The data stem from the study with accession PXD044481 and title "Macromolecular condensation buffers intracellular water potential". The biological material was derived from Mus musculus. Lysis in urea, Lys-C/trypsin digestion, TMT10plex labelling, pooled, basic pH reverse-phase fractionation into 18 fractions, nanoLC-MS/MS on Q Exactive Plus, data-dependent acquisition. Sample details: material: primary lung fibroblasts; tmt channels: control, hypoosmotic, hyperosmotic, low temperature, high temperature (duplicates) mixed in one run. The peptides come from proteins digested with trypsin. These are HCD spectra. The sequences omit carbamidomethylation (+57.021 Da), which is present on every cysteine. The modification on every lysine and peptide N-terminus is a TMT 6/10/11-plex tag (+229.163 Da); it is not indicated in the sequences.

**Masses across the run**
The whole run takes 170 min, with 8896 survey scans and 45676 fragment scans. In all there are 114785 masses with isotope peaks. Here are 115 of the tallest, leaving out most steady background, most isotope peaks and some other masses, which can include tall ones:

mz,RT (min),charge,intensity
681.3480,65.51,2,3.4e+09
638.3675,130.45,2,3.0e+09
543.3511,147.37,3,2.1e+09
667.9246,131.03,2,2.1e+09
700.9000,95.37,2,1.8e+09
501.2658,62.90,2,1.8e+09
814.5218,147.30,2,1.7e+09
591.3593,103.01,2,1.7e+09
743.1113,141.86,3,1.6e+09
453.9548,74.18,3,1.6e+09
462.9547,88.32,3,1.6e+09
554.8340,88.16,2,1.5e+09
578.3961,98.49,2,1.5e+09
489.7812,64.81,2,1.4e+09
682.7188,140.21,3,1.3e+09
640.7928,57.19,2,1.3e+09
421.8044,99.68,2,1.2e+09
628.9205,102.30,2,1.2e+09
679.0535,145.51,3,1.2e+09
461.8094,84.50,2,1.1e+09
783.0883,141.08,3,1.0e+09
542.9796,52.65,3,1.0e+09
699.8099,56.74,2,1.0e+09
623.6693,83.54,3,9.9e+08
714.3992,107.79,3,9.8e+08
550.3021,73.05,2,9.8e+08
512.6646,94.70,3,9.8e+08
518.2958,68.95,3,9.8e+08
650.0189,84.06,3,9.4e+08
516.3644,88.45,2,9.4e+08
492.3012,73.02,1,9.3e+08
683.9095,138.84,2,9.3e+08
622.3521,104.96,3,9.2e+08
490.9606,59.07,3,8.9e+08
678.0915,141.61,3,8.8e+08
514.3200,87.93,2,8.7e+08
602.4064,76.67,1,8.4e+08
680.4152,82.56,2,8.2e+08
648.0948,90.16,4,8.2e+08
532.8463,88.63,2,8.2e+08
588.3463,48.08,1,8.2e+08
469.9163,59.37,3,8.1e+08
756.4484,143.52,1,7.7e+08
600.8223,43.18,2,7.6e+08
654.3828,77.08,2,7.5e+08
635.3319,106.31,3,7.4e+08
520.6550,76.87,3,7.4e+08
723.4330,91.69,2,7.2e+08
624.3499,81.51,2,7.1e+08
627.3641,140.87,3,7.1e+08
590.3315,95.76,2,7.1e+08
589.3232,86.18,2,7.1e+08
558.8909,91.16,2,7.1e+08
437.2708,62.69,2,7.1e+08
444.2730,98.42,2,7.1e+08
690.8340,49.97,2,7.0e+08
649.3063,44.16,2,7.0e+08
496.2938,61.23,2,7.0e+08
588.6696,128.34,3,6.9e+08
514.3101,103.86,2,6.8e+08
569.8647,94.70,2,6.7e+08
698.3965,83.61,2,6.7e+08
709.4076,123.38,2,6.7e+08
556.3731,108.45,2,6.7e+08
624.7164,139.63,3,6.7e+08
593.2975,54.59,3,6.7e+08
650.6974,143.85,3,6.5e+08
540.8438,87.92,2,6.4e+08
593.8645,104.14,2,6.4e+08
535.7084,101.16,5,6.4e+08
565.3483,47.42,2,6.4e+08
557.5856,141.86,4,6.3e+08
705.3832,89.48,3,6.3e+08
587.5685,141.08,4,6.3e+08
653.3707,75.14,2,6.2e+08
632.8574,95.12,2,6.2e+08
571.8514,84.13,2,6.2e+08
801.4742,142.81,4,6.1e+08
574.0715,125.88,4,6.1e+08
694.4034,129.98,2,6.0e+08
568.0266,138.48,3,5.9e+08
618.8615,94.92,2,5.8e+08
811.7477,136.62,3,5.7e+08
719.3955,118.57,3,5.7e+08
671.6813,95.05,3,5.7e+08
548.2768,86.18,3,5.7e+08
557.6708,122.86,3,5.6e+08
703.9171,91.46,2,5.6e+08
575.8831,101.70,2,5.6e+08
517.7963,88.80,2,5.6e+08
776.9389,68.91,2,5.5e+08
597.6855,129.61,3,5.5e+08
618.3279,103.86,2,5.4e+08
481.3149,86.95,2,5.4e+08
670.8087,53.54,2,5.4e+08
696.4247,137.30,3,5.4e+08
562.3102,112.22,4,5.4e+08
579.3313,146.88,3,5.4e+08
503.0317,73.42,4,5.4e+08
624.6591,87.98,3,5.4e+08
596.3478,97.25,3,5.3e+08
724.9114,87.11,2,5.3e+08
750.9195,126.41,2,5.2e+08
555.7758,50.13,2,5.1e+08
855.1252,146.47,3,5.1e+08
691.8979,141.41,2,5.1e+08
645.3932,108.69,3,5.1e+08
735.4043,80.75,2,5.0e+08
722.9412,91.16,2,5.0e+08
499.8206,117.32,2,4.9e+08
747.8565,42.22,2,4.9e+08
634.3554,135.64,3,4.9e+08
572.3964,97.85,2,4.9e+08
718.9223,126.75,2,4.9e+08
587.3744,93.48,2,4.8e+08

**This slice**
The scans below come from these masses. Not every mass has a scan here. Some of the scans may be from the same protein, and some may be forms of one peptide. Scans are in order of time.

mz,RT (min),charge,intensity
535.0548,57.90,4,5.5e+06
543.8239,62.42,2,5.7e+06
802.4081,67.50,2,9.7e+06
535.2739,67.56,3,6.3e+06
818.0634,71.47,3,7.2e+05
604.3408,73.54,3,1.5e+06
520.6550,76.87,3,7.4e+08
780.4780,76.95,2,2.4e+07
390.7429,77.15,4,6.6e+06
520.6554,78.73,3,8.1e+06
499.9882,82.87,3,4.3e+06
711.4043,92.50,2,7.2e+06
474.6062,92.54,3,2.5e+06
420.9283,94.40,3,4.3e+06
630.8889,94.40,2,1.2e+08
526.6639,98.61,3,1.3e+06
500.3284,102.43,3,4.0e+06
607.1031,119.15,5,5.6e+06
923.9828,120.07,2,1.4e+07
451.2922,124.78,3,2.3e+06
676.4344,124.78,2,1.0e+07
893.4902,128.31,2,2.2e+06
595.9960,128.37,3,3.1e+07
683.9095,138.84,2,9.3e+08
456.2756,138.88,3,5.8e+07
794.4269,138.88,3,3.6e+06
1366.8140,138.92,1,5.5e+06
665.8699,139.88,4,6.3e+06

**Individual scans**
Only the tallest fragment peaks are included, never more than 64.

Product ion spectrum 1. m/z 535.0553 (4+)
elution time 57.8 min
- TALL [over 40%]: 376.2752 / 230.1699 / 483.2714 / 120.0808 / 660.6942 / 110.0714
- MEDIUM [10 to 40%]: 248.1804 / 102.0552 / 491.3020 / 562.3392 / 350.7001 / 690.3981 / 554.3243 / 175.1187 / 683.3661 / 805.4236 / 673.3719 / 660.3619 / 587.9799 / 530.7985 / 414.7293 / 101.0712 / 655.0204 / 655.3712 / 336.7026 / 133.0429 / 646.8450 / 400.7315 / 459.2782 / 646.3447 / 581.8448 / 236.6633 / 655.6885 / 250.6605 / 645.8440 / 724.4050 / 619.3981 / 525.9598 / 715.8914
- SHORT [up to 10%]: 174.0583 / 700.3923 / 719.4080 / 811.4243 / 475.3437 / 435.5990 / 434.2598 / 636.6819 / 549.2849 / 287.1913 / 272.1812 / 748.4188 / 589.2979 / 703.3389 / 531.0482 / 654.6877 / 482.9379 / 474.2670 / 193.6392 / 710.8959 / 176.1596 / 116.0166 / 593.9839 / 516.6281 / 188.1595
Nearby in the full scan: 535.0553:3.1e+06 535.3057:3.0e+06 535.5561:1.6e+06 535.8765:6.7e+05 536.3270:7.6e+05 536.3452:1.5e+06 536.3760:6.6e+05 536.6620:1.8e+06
Candidates:
* RNAEQFKDQADK (99%)
Source protein: Myosin-9 (Myh9, Q8VDD5)
Peaks accounted for:
376.2752  y1+ +K
491.3020  y2+ +D
562.3392  y3+ +A
690.3981  y4+ +Q
805.4236  y5+ +D
581.8448  y6++ +K
719.4080  y8++ +QF
193.6392  b1++ +R
250.6605  b2++ +N
700.3923  b4+ +AE
350.7001  b4++
414.7293  b5++ +Q
724.4050  b8++ +FKD
483.2714  b8+++
525.9598  b9+++ +Q
587.9799  b11+++ +AD
673.3719  y4-NH3+
710.8959  y8-NH3++
554.3243  b3-NH3+
683.3661  b4-NH3+
811.4243  b5-NH3+
715.8914  b8-NH3++
530.7985  precursor-NH3++++
748.4188  int QFKD
101.0712  immonium Q
102.0552  immonium E
120.0808  immonium F
230.1699  whole tag
531.0482  precursor-NH3++++ iso1

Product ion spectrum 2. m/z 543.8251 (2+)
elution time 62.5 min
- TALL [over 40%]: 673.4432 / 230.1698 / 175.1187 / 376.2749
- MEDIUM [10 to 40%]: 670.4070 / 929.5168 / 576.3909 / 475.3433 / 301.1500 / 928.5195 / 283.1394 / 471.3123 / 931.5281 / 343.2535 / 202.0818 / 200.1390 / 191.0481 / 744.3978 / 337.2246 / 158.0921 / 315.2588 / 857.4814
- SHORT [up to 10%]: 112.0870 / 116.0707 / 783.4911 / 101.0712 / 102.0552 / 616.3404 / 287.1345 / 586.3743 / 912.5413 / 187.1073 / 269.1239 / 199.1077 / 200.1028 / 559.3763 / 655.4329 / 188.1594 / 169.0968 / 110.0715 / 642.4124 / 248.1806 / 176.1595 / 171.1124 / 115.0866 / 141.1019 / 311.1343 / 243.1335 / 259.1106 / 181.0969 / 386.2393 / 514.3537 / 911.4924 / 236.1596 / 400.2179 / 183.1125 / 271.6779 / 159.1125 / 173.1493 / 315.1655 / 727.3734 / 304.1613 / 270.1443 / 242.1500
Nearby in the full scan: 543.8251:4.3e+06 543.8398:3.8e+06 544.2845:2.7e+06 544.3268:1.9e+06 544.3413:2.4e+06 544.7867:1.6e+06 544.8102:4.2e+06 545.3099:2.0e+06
Candidates:
* LQAQLER (98%)
Source protein: Smoothelin-like protein 2 (Smtnl2, Q8CI12)
Peaks accounted for:
175.1187  y1+ +R
304.1613  y2+ +E
616.3404  y5+ +AQL
744.3978  y6+ +Q
343.2535  b1+ +L
471.3123  b2+ +Q
670.4070  b4+ +AQ
783.4911  b5+ +L
912.5413  b6+ +E
158.0921  y1-NH3+
287.1345  y2-NH3+
400.2179  y3-NH3+
727.3734  y6-NH3+
315.2588  a1+
514.3537  a3+
642.4124  a4+
101.0712  immonium Q
102.0552  immonium E
112.0870  immonium R-NH3
230.1698  whole tag

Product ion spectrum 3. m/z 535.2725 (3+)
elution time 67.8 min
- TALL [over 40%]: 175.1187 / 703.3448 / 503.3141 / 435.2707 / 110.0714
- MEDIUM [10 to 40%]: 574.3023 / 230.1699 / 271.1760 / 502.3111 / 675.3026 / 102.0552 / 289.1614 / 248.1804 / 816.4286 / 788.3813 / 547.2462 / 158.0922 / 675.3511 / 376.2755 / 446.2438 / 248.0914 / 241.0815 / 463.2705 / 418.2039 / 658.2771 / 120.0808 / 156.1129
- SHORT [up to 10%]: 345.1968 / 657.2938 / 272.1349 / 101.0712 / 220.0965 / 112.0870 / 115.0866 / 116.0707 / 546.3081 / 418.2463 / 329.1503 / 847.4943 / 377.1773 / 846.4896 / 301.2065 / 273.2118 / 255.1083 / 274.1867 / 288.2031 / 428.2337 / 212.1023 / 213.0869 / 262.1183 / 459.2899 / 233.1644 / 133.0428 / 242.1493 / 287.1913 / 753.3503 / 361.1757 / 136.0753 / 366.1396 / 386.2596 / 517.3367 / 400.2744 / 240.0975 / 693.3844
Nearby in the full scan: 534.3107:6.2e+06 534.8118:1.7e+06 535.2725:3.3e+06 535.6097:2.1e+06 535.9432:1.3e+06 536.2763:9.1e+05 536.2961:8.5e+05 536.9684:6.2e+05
Candidates:
* DTQELLQEENR (99%)
Source protein: Myosin-9 (Myh9, Q8VDD5)
Peaks accounted for:
175.1187  y1+ +R
289.1614  y2+ +N
418.2039  y3+ +E
547.2462  y4+ +E
675.3026  y5+ +Q
788.3813  y6+ +L
345.1968  b1+ +D
446.2438  b2+ +T
574.3023  b3+ +Q
703.3448  b4+ +E
816.4286  b5+ +L
158.0922  y1-NH3+
272.1349  y2-NH3+
657.2938  y5-H2O+
658.2771  y5-NH3+
329.1503  y5-H2O++
428.2337  b2-H2O+
418.2463  a2+
546.3081  a3+
675.3511  a4+
242.1493  int LQ
101.0712  immonium Q
102.0552  immonium E
112.0870  immonium R-NH3
230.1699  whole tag

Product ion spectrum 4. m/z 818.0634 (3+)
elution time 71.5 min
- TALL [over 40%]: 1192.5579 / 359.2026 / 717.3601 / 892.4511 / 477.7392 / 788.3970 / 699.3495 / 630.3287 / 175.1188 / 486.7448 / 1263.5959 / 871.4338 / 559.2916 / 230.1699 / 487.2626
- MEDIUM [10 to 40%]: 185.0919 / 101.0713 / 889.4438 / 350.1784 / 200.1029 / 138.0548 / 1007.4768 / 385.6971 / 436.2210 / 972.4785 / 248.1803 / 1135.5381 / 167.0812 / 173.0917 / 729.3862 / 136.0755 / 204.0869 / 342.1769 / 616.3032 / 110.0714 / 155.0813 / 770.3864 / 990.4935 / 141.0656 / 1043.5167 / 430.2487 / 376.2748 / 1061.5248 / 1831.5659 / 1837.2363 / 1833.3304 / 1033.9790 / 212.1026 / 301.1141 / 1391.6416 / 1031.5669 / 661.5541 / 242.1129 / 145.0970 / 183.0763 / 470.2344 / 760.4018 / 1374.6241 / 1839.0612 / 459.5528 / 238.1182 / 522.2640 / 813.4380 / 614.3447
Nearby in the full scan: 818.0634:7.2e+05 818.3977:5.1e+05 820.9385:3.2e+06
Candidates:
* EAEASATTAQAGGADYLEQPSR (99%)
Source protein: Ubiquitin carboxyl-terminal hydrolase 25 (Usp25, P57080)
Peaks accounted for:
175.1188  y1+ +R
359.2026  y3+ +PS
487.2626  y4+ +Q
616.3032  y5+ +E
729.3862  y6+ +L
892.4511  y7+ +Y
1007.4768  y8+ +D
1135.5381  y10+ +GA
1192.5579  y11+ +G
1263.5959  y12+ +A
1391.6416  y13+ +Q
430.2487  b2+ +EA
559.2916  b3+ +E
630.3287  b4+ +A
717.3601  b5+ +S
788.3970  b6+ +A
889.4438  b7+ +T
990.4935  b8+ +T
1061.5248  b9+ +A
342.1769  y3-NH3+
470.2344  y4-NH3+
1374.6241  y13-NH3+
699.3495  b5-H2O+
770.3864  b6-H2O+
871.4338  b7-H2O+
972.4785  b8-H2O+
1043.5167  b9-H2O+
760.4018  a6+
145.0970  int AT-CO
155.0813  int AT-H2O
167.0812  int PS-H2O
173.0917  int AT
185.0919  int PS
200.1029  int AQ
301.1141  int GGAD
101.0713  immonium Q
136.0755  immonium Y
230.1699  whole tag

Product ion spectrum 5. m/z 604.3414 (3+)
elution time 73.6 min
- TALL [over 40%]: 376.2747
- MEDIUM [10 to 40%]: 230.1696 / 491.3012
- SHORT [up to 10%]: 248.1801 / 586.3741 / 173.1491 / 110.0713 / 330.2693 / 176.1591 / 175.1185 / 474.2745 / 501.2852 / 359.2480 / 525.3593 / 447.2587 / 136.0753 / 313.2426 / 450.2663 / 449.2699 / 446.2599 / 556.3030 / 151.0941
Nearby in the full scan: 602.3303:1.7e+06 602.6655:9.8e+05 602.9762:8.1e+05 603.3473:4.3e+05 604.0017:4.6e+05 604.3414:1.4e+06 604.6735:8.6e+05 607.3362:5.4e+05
Candidates:
* ARNPNELSVLANQR (50%)
* DLAANEISIYDK via the M+1 peak (10%)
* something unlisted (40%)
More than one peptide fits the precursor and some of the fragments.
Source protein: Dynamin-binding protein (Dnmbp, Q6TXD4), if the peptide is right
Peaks accounted for (first sequence):
175.1185  y1+ +R
556.3030  b8++
230.1696  whole tag

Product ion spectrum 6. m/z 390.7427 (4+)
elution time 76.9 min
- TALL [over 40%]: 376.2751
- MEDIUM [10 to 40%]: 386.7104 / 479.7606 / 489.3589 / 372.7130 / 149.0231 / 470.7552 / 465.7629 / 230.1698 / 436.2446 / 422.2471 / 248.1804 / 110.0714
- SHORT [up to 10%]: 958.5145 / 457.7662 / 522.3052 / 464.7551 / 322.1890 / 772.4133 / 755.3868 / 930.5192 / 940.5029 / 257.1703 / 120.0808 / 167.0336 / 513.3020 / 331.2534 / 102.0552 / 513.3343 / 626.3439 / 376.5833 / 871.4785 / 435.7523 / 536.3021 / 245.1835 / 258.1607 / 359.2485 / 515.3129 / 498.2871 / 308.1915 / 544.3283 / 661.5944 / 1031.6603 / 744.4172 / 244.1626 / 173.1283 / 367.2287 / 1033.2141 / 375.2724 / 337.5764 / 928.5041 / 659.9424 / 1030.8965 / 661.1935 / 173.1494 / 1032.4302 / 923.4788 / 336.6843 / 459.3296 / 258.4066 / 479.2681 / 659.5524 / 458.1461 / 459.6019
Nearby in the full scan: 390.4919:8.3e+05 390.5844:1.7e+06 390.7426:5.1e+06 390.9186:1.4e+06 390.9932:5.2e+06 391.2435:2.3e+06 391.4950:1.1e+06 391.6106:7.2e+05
Candidates:
* REQEVSILK (99%)
Source protein: Myosin-9 (Myh9, Q8VDD5)
Peaks accounted for:
376.2751  y1+ +K
489.3589  y2+ +L
245.1835  y2++
515.3129  b2+ +RE
258.1607  b2++
322.1890  b3++ +Q
772.4133  b4+ +E
386.7104  b4++
871.4785  b5+ +V
436.2446  b5++
958.5145  b6+ +S
479.7606  b6++
536.3021  b7++ +I
359.2485  y1-NH3+
498.2871  b2-NH3+
626.3439  b3-NH3+
755.3868  b4-NH3+
940.5029  b6-H2O+
470.7552  b6-H2O++
744.4172  a4+
930.5192  a6+
102.0552  immonium E
230.1698  whole tag

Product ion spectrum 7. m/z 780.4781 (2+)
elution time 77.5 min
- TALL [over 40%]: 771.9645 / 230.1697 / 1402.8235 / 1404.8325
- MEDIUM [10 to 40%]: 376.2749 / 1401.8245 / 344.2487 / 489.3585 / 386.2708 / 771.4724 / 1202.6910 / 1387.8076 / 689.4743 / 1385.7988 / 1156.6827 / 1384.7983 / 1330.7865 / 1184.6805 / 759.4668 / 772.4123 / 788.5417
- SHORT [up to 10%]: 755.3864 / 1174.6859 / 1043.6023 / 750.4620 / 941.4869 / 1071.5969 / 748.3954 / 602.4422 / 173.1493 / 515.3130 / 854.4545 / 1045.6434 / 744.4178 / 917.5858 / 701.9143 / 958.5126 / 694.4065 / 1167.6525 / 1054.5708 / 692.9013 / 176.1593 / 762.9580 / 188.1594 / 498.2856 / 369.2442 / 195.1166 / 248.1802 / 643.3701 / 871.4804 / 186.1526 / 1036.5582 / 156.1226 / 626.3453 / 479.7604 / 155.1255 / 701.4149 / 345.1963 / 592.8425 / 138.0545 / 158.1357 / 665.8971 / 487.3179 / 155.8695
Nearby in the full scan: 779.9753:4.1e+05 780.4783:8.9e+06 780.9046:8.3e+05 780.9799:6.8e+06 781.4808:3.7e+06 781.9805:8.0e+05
Same neutral mass as scan 6, in a different charge state. Shared peaks include that scan's b2+, b4+, b5+, b6+, b6++, y1+ and y2+.
Candidates:
* REQEVSILK (99%)
Source protein: Myosin-9 (Myh9, Q8VDD5)
Peaks accounted for:
376.2749  y1+ +K
489.3585  y2+ +L
602.4422  y3+ +I
689.4743  y4+ +S
788.5417  y5+ +V
917.5858  y6+ +E
1045.6434  y7+ +Q
1174.6859  y8+ +E
386.2708  b1+ +R
515.3130  b2+ +E
643.3701  b3+ +Q
772.4123  b4+ +E
871.4804  b5+ +V
958.5126  b6+ +S
479.7604  b6++
1071.5969  b7+ +I
1184.6805  b8+ +L
592.8425  b8++
1156.6827  y8-H2O+
498.2856  b2-NH3+
626.3453  b3-NH3+
755.3864  b4-NH3+
854.4545  b5-NH3+
941.4869  b6-NH3+
1054.5708  b7-NH3+
1167.6525  b8-NH3+
487.3179  a2+
744.4178  a4+
1043.6023  a7+
771.4724  precursor-H2O++
771.9645  precursor-NH3++
230.1697  whole tag

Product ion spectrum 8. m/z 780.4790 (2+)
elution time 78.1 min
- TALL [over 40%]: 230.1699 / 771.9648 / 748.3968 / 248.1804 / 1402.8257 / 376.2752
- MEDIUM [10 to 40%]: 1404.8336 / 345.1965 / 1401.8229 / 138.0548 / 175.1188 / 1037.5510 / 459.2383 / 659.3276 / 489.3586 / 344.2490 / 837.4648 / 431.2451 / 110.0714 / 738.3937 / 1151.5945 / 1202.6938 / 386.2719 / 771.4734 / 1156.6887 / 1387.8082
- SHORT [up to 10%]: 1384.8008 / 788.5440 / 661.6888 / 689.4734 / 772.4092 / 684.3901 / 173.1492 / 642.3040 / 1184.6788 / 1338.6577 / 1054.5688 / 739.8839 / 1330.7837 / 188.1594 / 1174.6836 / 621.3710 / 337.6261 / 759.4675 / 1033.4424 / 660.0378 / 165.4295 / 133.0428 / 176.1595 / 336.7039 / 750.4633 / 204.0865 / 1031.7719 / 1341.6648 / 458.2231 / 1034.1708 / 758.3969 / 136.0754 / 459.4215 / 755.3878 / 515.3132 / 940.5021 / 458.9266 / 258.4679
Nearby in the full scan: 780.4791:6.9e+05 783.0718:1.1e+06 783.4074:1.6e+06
Same neutral mass as scan 6, at another charge. Shared peaks include scan 6's b2+, b4+, y1+ and y2+.
Candidates:
* REQEVSILK (95%)
Source protein: Myosin-9 (Myh9, Q8VDD5)
Peaks accounted for:
376.2752  y1+ +K
489.3586  y2+ +L
689.4734  y4+ +SI
788.5440  y5+ +V
1174.6836  y8+ +EQE
386.2719  b1+ +R
515.3132  b2+ +E
772.4092  b4+ +QE
1184.6788  b8+
755.3878  b4-NH3+
940.5021  b6-H2O+
1054.5688  b7-NH3+
1156.6887  a8+
771.4734  precursor-H2O++
771.9648  precursor-NH3++
230.1699  whole tag

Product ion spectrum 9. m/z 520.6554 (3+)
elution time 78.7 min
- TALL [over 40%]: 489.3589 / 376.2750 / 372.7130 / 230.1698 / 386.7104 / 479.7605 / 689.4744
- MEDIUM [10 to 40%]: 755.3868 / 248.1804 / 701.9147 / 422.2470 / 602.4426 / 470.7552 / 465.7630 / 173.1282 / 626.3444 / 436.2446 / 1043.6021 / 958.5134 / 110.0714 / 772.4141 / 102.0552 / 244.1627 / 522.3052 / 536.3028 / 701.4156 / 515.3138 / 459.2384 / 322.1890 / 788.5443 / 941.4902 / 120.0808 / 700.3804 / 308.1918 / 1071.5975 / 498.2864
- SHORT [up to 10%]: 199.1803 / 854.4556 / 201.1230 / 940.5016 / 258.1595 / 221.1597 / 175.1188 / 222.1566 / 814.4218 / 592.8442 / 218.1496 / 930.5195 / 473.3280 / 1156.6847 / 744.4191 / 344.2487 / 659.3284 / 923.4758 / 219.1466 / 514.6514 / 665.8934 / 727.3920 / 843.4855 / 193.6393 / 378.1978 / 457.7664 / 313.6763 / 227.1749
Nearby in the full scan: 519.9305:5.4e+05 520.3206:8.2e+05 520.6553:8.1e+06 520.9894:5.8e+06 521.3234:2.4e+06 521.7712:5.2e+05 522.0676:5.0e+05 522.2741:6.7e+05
The same neutral mass as scan 8, in a different charge state. Shared peaks include scan 8's b2+, b4+, y1+, y2+, y4+ and y5+.
Candidates:
* REQEVSILK (99%)
Source protein: Myosin-9 (Myh9, Q8VDD5)
Peaks accounted for:
376.2750  y1+ +K
489.3589  y2+ +L
602.4426  y3+ +I
689.4744  y4+ +S
788.5443  y5+ +V
193.6393  b1++ +R
515.3138  b2+ +E
258.1595  b2++
322.1890  b3++ +Q
772.4141  b4+ +E
386.7104  b4++
436.2446  b5++ +V
958.5134  b6+ +S
479.7605  b6++
1071.5975  b7+ +I
536.3028  b7++
592.8442  b8++ +L
1156.6847  y8-H2O+
498.2864  b2-NH3+
626.3444  b3-NH3+
313.6763  b3-NH3++
755.3868  b4-NH3+
378.1978  b4-NH3++
854.4556  b5-NH3+
940.5016  b6-H2O+
941.4902  b6-NH3+
470.7552  b6-H2O++
744.4191  a4+
930.5195  a6+
1043.6021  a7+
514.6514  precursor-H2O+++
173.1282  int SI-CO
199.1803  int IL-CO
201.1230  int SI
227.1749  int IL
102.0552  immonium E
230.1698  whole tag

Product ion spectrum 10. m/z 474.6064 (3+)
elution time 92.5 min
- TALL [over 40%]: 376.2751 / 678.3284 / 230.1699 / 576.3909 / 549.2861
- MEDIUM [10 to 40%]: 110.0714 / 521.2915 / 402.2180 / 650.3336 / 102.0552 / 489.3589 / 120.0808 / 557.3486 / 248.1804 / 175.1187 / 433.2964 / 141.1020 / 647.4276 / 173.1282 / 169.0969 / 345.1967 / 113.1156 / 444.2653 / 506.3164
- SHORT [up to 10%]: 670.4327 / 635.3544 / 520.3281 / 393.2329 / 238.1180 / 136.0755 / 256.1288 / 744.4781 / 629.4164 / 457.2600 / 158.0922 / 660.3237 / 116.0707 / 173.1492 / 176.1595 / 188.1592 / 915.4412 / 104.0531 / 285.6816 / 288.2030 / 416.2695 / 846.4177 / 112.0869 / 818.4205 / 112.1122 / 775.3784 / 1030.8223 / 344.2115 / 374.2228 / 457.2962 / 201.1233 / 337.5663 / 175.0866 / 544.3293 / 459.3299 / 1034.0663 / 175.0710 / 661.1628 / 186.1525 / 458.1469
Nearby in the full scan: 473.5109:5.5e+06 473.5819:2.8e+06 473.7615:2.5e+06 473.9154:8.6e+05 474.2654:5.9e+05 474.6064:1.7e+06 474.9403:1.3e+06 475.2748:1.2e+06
Candidates:
* N[Deamidated]GFEPASLK (99%)
Source protein: Myosin-9 (Myh9, Q8VDD5)
Peaks accounted for:
376.2751  y1+ +K
489.3589  y2+ +L
576.3909  y3+ +S
647.4276  y4+ +A
744.4781  y5+ +P
345.1967  b1+ +N[Deamidated]
402.2180  b2+ +G
549.2861  b3+ +F
678.3284  b4+ +E
775.3784  b5+ +P
846.4177  b6+ +A
629.4164  y4-H2O+
660.3237  b4-H2O+
915.4412  b7-H2O+
374.2228  a2+
521.2915  a3+
650.3336  a4+
818.4205  a6+
141.1020  int PA-CO
169.0969  int PA
173.1282  int SL-CO
201.1233  int SL
238.1180  int PAS-H2O
256.1288  int PAS
102.0552  immonium E
120.0808  immonium F
230.1699  whole tag

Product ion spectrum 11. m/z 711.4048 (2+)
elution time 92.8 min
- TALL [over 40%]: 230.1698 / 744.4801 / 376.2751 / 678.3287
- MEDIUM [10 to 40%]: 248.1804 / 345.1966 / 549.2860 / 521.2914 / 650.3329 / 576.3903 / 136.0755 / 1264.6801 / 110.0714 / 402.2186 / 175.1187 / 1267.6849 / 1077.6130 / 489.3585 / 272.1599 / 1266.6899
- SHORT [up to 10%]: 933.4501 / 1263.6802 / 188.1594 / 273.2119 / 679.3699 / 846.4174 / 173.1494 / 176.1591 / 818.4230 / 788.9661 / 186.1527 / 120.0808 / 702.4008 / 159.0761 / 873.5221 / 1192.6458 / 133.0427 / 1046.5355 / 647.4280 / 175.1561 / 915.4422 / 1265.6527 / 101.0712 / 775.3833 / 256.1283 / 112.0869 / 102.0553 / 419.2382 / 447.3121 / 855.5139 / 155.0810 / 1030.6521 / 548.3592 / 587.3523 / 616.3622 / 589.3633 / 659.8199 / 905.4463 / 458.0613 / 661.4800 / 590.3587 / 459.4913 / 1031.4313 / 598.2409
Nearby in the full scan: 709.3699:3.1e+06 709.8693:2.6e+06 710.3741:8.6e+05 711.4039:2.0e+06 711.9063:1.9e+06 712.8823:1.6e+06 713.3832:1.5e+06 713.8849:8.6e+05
Same neutral mass as scan 10, in a different charge state and at about the same time. The peaks in common include that scan's b4+, b5+, b6+, y1+, y2+, y3+, y4+ and y5+.
Candidates:
* N[Deamidated]GFEPASLK (99%)
Source protein: Myosin-9 (Myh9, Q8VDD5)
Peaks accounted for:
376.2751  y1+ +K
489.3585  y2+ +L
576.3903  y3+ +S
647.4280  y4+ +A
744.4801  y5+ +P
873.5221  y6+ +E
1077.6130  y8+ +GF
345.1966  b1+ +N[Deamidated]
402.2186  b2+ +G
549.2860  b3+ +F
678.3287  b4+ +E
775.3833  b5+ +P
846.4174  b6+ +A
933.4501  b7+ +S
1046.5355  b8+ +L
855.5139  y6-H2O+
915.4422  b7-H2O+
521.2914  a3+
650.3329  a4+
818.4230  a6+
702.4008  precursor-H2O++
159.0761  int AS
256.1283  int PAS
272.1599  int ASL
102.0553  immonium E
120.0808  immonium F
230.1698  whole tag

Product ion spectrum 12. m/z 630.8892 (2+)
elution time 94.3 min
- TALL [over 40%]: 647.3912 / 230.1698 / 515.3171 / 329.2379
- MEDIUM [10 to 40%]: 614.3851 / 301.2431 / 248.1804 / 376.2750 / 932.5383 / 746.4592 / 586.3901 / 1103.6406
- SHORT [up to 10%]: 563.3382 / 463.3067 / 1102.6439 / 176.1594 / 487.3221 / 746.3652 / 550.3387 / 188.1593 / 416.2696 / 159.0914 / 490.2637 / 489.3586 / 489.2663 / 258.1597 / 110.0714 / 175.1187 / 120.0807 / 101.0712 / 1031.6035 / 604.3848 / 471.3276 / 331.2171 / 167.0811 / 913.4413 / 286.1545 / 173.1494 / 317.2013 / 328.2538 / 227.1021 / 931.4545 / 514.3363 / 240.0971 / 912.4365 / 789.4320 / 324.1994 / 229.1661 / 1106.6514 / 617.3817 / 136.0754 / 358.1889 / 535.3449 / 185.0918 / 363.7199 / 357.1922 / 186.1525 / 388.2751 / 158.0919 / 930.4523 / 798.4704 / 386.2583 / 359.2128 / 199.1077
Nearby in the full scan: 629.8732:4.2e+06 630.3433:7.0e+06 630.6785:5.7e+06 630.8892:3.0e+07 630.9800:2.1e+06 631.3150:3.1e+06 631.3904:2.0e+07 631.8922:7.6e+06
Candidates:
* VWVPSSK (99%)
Source protein: Myosin-9 (Myh9, Q8VDD5)
Peaks accounted for:
376.2750  y1+ +K
463.3067  y2+ +S
550.3387  y3+ +S
647.3912  y4+ +P
324.1994  y4++
746.4592  y5+ +V
932.5383  y6+ +W
329.2379  b1+ +V
515.3171  b2+ +W
614.3851  b3+ +V
798.4704  b5+ +PS
301.2431  a1+
487.3221  a2+
586.3901  a3+
167.0811  int PS-H2O
185.0918  int PS
258.1597  int WV-CO
286.1545  int WV
159.0914  immonium W
230.1698  whole tag

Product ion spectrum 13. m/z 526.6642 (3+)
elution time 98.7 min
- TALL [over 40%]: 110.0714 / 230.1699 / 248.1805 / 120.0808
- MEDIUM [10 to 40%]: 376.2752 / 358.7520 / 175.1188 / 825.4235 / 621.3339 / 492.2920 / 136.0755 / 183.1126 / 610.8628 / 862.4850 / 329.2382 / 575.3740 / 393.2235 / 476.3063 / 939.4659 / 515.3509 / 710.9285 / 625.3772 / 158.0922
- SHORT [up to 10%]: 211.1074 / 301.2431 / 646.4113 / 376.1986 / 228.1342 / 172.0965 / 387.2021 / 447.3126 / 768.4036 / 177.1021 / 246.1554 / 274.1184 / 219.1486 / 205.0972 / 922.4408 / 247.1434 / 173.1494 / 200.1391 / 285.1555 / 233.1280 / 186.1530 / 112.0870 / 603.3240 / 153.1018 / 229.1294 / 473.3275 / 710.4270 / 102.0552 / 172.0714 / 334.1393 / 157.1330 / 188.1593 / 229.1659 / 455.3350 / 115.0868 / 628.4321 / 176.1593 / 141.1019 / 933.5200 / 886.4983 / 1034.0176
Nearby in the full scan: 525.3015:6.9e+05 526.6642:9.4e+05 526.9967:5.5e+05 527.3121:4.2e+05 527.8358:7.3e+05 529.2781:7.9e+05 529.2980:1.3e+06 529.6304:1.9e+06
Candidates:
* VFVATDAIRK (99%)
Source protein: GDP-fucose protein O-fucosyltransferase 2 (Pofut2, Q8VHI3)
Peaks accounted for:
376.2752  y1+ +K
358.7520  y4++ +AIR
625.3772  y9++
329.2382  b1+ +V
476.3063  b2+ +F
575.3740  b3+ +V
646.4113  b4+ +A
862.4850  b6+ +TD
933.5200  b7+ +A
515.3509  y2-NH3+
628.4321  y3-NH3+
301.2431  a1+
112.0870  immonium R-NH3
120.0808  immonium F
230.1699  whole tag

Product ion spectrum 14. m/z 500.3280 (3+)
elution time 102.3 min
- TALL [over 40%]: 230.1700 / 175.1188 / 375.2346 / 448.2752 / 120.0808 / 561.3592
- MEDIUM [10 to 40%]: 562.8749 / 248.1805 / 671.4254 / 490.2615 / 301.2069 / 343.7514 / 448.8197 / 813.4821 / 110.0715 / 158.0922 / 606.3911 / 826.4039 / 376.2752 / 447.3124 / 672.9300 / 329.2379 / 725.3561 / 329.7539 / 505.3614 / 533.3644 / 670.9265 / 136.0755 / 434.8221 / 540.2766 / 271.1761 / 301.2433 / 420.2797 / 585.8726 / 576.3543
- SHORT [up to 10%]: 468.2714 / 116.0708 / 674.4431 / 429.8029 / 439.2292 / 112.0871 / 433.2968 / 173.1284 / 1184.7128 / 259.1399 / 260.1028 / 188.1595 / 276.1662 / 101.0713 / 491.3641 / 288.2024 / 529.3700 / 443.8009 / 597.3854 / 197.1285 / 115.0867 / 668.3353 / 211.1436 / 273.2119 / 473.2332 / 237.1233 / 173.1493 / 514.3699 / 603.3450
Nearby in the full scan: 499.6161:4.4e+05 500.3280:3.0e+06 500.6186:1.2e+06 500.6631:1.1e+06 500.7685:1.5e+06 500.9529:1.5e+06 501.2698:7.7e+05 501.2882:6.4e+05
Candidates:
* VKPLLN[Deamidated]SIR (99%)
Source protein: Myosin-9 (Myh9, Q8VDD5)
Peaks accounted for:
175.1188  y1+ +R
288.2024  y2+ +I
375.2346  y3+ +S
490.2615  y4+ +N[Deamidated]
603.3450  y5+ +L
813.4821  y7+ +PL
585.8726  y8++ +K
329.2379  b1+ +V
343.7514  b2++ +K
448.8197  b4++ +PL
505.3614  b5++ +L
562.8749  b6++ +N[Deamidated]
606.3911  b7++ +S
158.0922  y1-NH3+
271.1761  y2-NH3+
473.2332  y4-NH3+
237.1233  y4-NH3++
597.3854  b7-H2O++
301.2433  a1+
112.0871  immonium R-NH3
230.1700  whole tag

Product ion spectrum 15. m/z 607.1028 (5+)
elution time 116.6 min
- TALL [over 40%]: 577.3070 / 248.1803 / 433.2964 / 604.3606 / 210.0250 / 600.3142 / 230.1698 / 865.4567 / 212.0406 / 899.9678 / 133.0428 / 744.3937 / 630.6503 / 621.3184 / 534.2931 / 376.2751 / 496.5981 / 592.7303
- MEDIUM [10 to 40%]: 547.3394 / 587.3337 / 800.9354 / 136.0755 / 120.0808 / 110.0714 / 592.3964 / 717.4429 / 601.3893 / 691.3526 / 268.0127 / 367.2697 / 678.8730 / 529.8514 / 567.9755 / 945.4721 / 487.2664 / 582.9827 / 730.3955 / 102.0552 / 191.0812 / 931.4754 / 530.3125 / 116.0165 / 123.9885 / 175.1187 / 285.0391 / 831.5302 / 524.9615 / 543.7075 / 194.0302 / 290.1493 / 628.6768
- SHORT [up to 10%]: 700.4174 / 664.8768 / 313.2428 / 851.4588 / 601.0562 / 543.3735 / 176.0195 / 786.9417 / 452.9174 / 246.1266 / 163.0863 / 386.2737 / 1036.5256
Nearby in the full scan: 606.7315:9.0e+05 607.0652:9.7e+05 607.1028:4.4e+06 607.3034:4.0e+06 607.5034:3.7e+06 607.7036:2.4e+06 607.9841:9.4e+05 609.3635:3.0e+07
Candidates: no confident match

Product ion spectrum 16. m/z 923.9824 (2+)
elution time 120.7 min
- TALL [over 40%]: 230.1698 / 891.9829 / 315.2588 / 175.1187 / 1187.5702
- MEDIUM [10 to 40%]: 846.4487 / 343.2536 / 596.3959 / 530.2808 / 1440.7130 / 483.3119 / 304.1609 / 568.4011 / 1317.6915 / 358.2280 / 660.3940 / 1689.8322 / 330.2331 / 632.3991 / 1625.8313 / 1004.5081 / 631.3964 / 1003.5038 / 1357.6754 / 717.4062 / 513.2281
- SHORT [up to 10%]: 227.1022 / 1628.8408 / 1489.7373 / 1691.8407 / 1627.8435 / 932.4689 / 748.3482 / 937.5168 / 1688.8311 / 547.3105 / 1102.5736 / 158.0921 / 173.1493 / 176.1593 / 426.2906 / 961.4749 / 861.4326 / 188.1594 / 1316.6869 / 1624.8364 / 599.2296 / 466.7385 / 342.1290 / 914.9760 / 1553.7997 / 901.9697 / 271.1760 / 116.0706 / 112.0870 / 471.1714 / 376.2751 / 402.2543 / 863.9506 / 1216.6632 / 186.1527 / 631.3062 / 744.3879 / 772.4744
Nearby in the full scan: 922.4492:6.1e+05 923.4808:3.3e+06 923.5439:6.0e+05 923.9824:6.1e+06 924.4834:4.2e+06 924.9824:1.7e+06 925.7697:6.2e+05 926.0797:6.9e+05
Candidates:
* IM[Oxidation]GIPEDEQMGLLR (99%)
Source protein: Myosin-9 (Myh9, Q8VDD5)
Peaks accounted for:
175.1187  y1+ +R
717.4062  y6+
846.4487  y7+ +E
961.4749  y8+ +D
1187.5702  y10+ +PE
1357.6754  y12+ +GI
343.2536  b1+ +I
547.3105  b3+ +M[Oxidation]G
660.3940  b4+ +I
158.0921  y1-NH3+
271.1760  y2-NH3+
1440.7130  y13-CH4SO+
426.2906  b2-CH4SO+
483.3119  b3-CH4SO+
596.3959  b4-CH4SO+
937.5168  b7-CH4SO+
315.2588  a1+
632.3991  a4+
891.9829  precursor-CH4SO++
914.9760  precursor-H2O++
342.1290  int PED
471.1714  int PEDE
599.2296  int PEDEQ
112.0870  immonium R-NH3
230.1698  whole tag

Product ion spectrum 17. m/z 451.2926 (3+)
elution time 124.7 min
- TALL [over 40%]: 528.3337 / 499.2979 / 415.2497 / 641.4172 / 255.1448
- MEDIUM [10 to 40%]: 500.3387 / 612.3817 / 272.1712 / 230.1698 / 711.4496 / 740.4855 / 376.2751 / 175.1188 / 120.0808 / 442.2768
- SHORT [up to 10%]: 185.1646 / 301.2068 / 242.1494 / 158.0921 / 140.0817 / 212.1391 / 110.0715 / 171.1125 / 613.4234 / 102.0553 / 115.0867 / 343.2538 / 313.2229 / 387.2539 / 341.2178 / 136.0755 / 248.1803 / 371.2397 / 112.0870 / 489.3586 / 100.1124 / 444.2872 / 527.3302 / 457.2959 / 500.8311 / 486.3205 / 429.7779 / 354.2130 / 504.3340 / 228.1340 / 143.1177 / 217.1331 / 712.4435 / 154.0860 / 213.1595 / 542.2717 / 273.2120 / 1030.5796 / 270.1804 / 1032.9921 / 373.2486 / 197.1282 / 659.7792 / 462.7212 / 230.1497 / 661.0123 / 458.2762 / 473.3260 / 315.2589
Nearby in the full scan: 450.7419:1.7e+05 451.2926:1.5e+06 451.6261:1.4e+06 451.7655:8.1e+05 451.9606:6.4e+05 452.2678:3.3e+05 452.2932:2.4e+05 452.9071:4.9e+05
Candidates:
* ANLIVLGAVPR (99%)
Source protein: Armadillo repeat-containing protein 8 (Armc8, Q9DBR3)
Peaks accounted for:
175.1188  y1+ +R
272.1712  y2+ +P
371.2397  y3+ +V
442.2768  y4+ +A
499.2979  y5+ +G
612.3817  y6+ +L
711.4496  y7+ +V
301.2068  b1+ +A
415.2497  b2+ +N
528.3337  b3+ +L
641.4172  b4+ +I
740.4855  b5+ +V
158.0921  y1-NH3+
255.1448  y2-NH3+
354.2130  y3-NH3+
273.2120  a1+
387.2539  a2+
500.3387  a3+
613.4234  a4+
143.1177  int LG-CO
171.1125  int LG
185.1646  int IV-CO
197.1282  int VP
213.1595  int IV
228.1340  int NL
242.1494  int LGA
270.1804  int VLG
341.2178  int NLI
112.0870  immonium R-NH3
230.1698  whole tag

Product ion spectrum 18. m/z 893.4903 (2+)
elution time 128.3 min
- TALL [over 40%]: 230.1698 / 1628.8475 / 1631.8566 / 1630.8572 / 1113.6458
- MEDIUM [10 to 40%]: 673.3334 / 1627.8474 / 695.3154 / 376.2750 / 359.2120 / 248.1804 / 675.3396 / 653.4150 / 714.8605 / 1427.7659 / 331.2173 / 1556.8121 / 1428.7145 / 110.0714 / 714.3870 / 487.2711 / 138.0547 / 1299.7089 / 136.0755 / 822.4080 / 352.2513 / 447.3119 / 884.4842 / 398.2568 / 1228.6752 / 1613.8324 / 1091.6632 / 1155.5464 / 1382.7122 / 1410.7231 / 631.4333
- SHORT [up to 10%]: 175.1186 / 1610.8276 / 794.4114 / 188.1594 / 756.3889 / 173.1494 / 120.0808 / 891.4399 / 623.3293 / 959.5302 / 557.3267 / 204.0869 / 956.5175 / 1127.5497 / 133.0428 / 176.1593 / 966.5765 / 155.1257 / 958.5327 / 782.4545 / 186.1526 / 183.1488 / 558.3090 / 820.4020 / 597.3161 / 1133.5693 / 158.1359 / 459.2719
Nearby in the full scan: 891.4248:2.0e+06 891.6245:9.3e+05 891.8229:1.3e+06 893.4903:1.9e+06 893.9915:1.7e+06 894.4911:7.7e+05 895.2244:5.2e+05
Candidates:
* EQADFAIEALAK and a sodium ion in place of a proton (+21.982 Da), position not fixed by the fragments (75%)
* EQADFALEALAK and a sodium ion in place of a proton (+21.982 Da), position not fixed by the fragments (15%)
The sequence fits with Ile and with Leu.
Source protein: Myosin-9 (Myh9, Q8VDD5) (or a close relative)
Peaks accounted for (first sequence):
376.2750  y1+ +K
447.3119  y2+ +A
631.4333  y4+ +AL
782.4545  y5+ +E[Cation:Na]
966.5765  y7+ +AI
1113.6458  y8+ +F
557.3267  y8++
1228.6752  y9+ +D
1299.7089  y10+ +A
1427.7659  y11+ +Q
714.3870  y11++
359.2120  b1+ +E
487.2711  b2+ +Q
558.3090  b3+ +A
673.3334  b4+ +D
820.4020  b5+ +F
891.4399  b6+ +A
1155.5464  b8+ +IE[Cation:Na]
331.2173  a1+
459.2719  a2+
1127.5497  a8+
884.4842  precursor-H2O++
120.0808  immonium F
230.1698  whole tag

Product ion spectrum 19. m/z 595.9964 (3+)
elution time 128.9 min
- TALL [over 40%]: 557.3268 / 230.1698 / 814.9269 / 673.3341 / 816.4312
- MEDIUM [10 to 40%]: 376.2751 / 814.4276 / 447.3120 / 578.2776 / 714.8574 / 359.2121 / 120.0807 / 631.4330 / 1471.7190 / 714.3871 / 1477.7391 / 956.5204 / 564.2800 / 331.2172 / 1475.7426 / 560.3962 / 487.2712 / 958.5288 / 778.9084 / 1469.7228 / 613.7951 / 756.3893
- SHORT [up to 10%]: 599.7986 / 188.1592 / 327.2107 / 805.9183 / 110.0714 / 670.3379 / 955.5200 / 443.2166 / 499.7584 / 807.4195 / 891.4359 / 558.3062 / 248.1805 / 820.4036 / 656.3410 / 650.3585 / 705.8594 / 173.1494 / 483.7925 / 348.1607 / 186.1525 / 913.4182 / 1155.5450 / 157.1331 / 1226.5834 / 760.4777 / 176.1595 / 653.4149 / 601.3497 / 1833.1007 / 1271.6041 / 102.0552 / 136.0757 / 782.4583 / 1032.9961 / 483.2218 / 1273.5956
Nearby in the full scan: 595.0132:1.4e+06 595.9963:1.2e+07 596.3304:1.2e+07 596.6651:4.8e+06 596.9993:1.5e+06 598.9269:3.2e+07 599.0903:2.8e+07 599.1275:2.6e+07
Candidates:
* EQADFAIEALAK plus a sodium ion in place of a proton (+21.982 Da), site not determined (75%)
* EQADFALEALAK + a sodium ion in place of a proton (+21.982 Da) (site open) (15%)
The sequence fits with Ile and with Leu.
Source protein: Myosin-9 (Myh9, Q8VDD5) (or a close relative)
Peaks accounted for (first sequence):
376.2751  y1+ +K
447.3120  y2+ +A
560.3962  y3+ +L
631.4330  y4+ +A
782.4583  y5+ +E[Cation:Na]
483.7925  y7++ +AI
557.3268  y8++ +F
650.3585  y10++ +AD
714.3871  y11++ +Q
359.2121  b1+ +E
487.2712  b2+ +Q
558.3062  b3+ +A
673.3341  b4+ +D
820.4036  b5+ +F
891.4359  b6+ +A
1155.5450  b8+ +IE[Cation:Na]
1226.5834  b9+ +A
331.2172  a1+
483.2218  int FAIE[Cation:Na]
102.0552  immonium E
120.0807  immonium F
230.1698  whole tag

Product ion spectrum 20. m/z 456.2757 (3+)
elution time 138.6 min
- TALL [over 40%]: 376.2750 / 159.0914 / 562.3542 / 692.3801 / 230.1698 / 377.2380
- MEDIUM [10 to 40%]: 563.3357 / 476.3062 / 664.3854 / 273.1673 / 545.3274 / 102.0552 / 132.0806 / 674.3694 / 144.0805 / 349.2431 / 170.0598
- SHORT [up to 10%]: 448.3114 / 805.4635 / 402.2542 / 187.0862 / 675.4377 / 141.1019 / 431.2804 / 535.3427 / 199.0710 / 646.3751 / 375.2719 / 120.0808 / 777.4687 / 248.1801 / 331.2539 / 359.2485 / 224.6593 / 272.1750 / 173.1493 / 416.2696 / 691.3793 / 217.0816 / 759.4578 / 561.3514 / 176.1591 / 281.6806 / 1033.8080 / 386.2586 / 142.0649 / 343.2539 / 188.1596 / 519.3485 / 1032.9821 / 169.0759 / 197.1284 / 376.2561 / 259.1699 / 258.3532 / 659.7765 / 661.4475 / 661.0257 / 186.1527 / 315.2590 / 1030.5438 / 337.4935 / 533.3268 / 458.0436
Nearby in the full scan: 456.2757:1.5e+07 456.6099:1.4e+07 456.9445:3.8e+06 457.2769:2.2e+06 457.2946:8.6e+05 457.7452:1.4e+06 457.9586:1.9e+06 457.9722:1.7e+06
Candidates:
* FVSELWK (95%)
Source protein: Myosin-9 (Myh9, Q8VDD5)
Peaks accounted for:
376.2750  y1+ +K
562.3542  y2+ +W
281.6806  y2++
675.4377  y3+ +L
377.2380  b1+ +F
476.3062  b2+ +V
563.3357  b3+ +S
692.3801  b4+ +E
805.4635  b5+ +L
359.2485  y1-NH3+
273.1673  y2-NH3++
545.3274  b3-H2O+
674.3694  b4-H2O+
349.2431  a1+
448.3114  a2+
535.3427  a3+
664.3854  a4+
777.4687  a5+
199.0710  int SE-H2O
217.0816  int SE
102.0552  immonium E
120.0808  immonium F
159.0914  immonium W
230.1698  whole tag

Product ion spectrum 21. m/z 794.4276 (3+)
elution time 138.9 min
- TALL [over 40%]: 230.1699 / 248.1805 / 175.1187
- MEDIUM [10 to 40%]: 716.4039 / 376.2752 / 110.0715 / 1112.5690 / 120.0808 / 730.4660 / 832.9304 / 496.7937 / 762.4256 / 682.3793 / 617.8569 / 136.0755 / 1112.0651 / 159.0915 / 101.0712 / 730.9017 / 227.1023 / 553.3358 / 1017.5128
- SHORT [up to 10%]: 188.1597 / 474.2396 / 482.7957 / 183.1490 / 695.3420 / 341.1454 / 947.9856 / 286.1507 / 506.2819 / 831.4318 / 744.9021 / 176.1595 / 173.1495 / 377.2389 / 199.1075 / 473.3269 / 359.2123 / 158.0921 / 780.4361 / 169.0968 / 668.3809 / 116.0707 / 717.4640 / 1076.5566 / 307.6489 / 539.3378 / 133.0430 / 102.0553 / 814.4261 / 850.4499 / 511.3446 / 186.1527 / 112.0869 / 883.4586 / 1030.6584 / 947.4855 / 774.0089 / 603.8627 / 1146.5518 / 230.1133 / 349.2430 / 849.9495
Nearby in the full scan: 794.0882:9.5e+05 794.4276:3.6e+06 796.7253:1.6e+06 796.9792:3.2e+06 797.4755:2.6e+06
Candidates:
* FEKELEEWDTQLAQR via the M+1 peak (90%)
Source protein: Ubiquitin carboxyl-terminal hydrolase 25 (Usp25, P57080)
Peaks accounted for:
175.1187  y1+ +R
716.4039  y6+
831.4318  y7+ +D
1017.5128  y8+ +W
1146.5518  y9+ +E
377.2389  b1+ +F
506.2819  b2+ +E
496.7937  b4++ +KE
553.3358  b5++ +L
617.8569  b6++ +E
682.3793  b7++ +E
832.9304  b9++ +WD
883.4586  b10++ +T
947.4855  b11++ +Q
158.0921  y1-NH3+
286.1507  y2-NH3+
349.2430  a1+
101.0712  immonium Q
102.0553  immonium E
112.0869  immonium R-NH3
120.0808  immonium F
159.0915  immonium W
230.1699  whole tag
947.9856  b11++ iso1

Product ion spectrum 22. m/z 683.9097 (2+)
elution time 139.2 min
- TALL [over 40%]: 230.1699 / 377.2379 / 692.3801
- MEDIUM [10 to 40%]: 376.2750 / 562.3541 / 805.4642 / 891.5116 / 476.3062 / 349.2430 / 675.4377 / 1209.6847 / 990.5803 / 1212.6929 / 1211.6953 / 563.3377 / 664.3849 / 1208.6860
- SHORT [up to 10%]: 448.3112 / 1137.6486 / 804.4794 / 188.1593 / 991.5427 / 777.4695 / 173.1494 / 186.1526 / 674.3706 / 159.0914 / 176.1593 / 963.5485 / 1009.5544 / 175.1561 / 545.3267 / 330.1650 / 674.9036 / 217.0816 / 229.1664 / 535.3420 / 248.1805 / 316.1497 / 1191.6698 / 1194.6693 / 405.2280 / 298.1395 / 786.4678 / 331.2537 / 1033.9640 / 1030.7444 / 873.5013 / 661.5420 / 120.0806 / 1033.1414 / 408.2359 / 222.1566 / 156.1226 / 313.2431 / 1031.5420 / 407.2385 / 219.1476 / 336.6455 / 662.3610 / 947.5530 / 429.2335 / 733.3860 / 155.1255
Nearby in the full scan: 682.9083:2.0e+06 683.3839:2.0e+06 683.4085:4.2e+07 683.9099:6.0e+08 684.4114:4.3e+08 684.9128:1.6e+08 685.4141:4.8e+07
Same neutral mass as scan 20, at another charge. The peaks in common include scan 20's b1+, b2+, b3+, b4+, b5+, y1+, y2+ and y3+.
Candidates:
* FVSELWK (99%)
Source protein: Myosin-9 (Myh9, Q8VDD5)
Peaks accounted for:
376.2750  y1+ +K
562.3541  y2+ +W
675.4377  y3+ +L
804.4794  y4+ +E
891.5116  y5+ +S
990.5803  y6+ +V
377.2379  b1+ +F
476.3062  b2+ +V
563.3377  b3+ +S
692.3801  b4+ +E
805.4642  b5+ +L
991.5427  b6+ +W
786.4678  y4-H2O+
873.5013  y5-H2O+
545.3267  b3-H2O+
674.3706  b4-H2O+
349.2430  a1+
448.3112  a2+
535.3420  a3+
664.3849  a4+
777.4695  a5+
963.5485  a6+
674.9036  precursor-H2O++
217.0816  int SE
298.1395  int VSE-H2O
316.1497  int VSE
330.1650  int SEL
429.2335  int VSEL
120.0806  immonium F
159.0914  immonium W
230.1699  whole tag

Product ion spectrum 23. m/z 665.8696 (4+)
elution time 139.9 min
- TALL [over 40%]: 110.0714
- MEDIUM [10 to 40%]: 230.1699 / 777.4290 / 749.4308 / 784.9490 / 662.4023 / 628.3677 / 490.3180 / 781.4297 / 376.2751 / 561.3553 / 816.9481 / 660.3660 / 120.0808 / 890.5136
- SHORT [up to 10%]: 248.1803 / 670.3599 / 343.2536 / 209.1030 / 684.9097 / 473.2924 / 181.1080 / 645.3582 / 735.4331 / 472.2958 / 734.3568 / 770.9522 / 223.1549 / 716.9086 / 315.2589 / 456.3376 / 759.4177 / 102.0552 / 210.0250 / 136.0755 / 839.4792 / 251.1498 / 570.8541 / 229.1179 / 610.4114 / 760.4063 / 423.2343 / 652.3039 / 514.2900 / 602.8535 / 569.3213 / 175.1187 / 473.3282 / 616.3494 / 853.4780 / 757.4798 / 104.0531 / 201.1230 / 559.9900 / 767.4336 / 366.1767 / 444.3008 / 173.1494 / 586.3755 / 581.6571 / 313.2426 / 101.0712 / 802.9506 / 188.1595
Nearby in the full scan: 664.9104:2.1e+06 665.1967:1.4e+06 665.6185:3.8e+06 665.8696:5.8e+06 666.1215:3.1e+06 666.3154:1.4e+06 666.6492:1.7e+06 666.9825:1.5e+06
Candidates:
* LEM[Oxidation]DLKDLEAHIDTANK via the M+1 peak (99%)
Source protein: Myosin-9 (Myh9, Q8VDD5)
Peaks accounted for:
376.2751  y1+ +K
490.3180  y2+ +N
561.3553  y3+ +A
662.4023  y4+ +T
777.4290  y5+ +D
890.5136  y6+ +I
514.2900  y7++ +H
343.2536  b1+ +L
472.2958  b2+ +E
734.3568  b4+ +M[Oxidation]D
602.8535  b6++ +LK
660.3660  b7++ +D
716.9086  b8++ +L
781.4297  b9++ +E
816.9481  b10++ +A
473.2924  y2-NH3+
759.4177  y5-H2O+
760.4063  y5-NH3+
670.3599  b4-CH4SO+
315.2589  a1+
444.3008  a2+
181.1080  int AH-CO
201.1230  int DL-CO
209.1030  int AH
223.1549  int HI-CO
229.1179  int DL
251.1498  int HI
366.1767  int HID
586.3755  int DLK
102.0552  immonium E
104.0531  immonium M
110.0714  immonium H
230.1699  whole tag

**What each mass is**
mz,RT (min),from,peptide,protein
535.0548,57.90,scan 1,RNAEQFKDQADK,Myh9
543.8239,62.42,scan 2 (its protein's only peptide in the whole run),LQAQLER,Smtnl2 (rests on one peptide)
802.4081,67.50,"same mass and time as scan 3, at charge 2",DTQELLQEENR,Myh9
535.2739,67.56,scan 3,DTQELLQEENR,Myh9
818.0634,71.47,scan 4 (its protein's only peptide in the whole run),EAEASATTAQAGGADYLEQPSR,Usp25 (rests on one peptide)
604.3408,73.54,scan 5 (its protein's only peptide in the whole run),ARNPNELSVLANQR (uncertain),"Dnmbp, if the peptide is right (rests on one peptide)"
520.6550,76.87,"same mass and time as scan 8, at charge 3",REQEVSILK,Myh9
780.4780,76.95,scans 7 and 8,REQEVSILK,Myh9
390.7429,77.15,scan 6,REQEVSILK,Myh9
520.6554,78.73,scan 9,REQEVSILK,Myh9
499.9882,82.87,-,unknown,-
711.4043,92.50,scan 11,N[Deamidated]GFEPASLK,Myh9
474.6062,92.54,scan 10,N[Deamidated]GFEPASLK,Myh9
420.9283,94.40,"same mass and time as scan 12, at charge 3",VWVPSSK,Myh9
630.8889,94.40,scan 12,VWVPSSK,Myh9
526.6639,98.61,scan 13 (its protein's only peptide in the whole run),VFVATDAIRK,Pofut2 (rests on one peptide)
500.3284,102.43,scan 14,VKPLLN[Deamidated]SIR,Myh9
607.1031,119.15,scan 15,unknown,-
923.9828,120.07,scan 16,IM[Oxidation]GIPEDEQMGLLR,Myh9
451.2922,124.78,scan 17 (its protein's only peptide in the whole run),ANLIVLGAVPR,Armc8 (rests on one peptide)
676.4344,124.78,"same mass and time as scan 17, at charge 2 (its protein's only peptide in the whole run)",ANLIVLGAVPR,Armc8 (rests on one peptide)
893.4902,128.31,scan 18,"EQADFAIEALAK plus a sodium ion in place of a proton (+21.982 Da), site not determined (I or L uncertain)",Myh9 (or a close relative)
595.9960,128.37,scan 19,"EQADFAIEALAK plus a sodium ion in place of a proton (+21.982 Da), site not determined (I or L uncertain)",Myh9 (or a close relative)
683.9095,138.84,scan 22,FVSELWK,Myh9
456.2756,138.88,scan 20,FVSELWK,Myh9
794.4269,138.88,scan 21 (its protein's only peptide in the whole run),FEKELEEWDTQLAQR via the M+1 peak,Usp25 (rests on one peptide)
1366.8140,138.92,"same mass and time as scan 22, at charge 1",FVSELWK,Myh9
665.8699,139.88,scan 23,LEM[Oxidation]DLKDLEAHIDTANK via the M+1 peak,Myh9

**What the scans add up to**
- Scans 1, 3, 6, 7, 8, 9, 10, 11, 12, 14, 16, 18, 19, 20, 22 and 23: 10 peptides of Myosin-9 (Myh9, Q8VDD5). These scans cover residues 32-47, 328-341, 408-419, 607-613, 834-842, 1165-1173, 1312-1322, 1615-1631 and 1856-1867 of its 1960 residues. 1 of the peptides could also come from a close relative.
- Scans 4 and 21: 2 peptides of Ubiquitin carboxyl-terminal hydrolase 25 (Usp25, P57080). These scans cover residues 697-711 and 725-746 of its 1055 residues.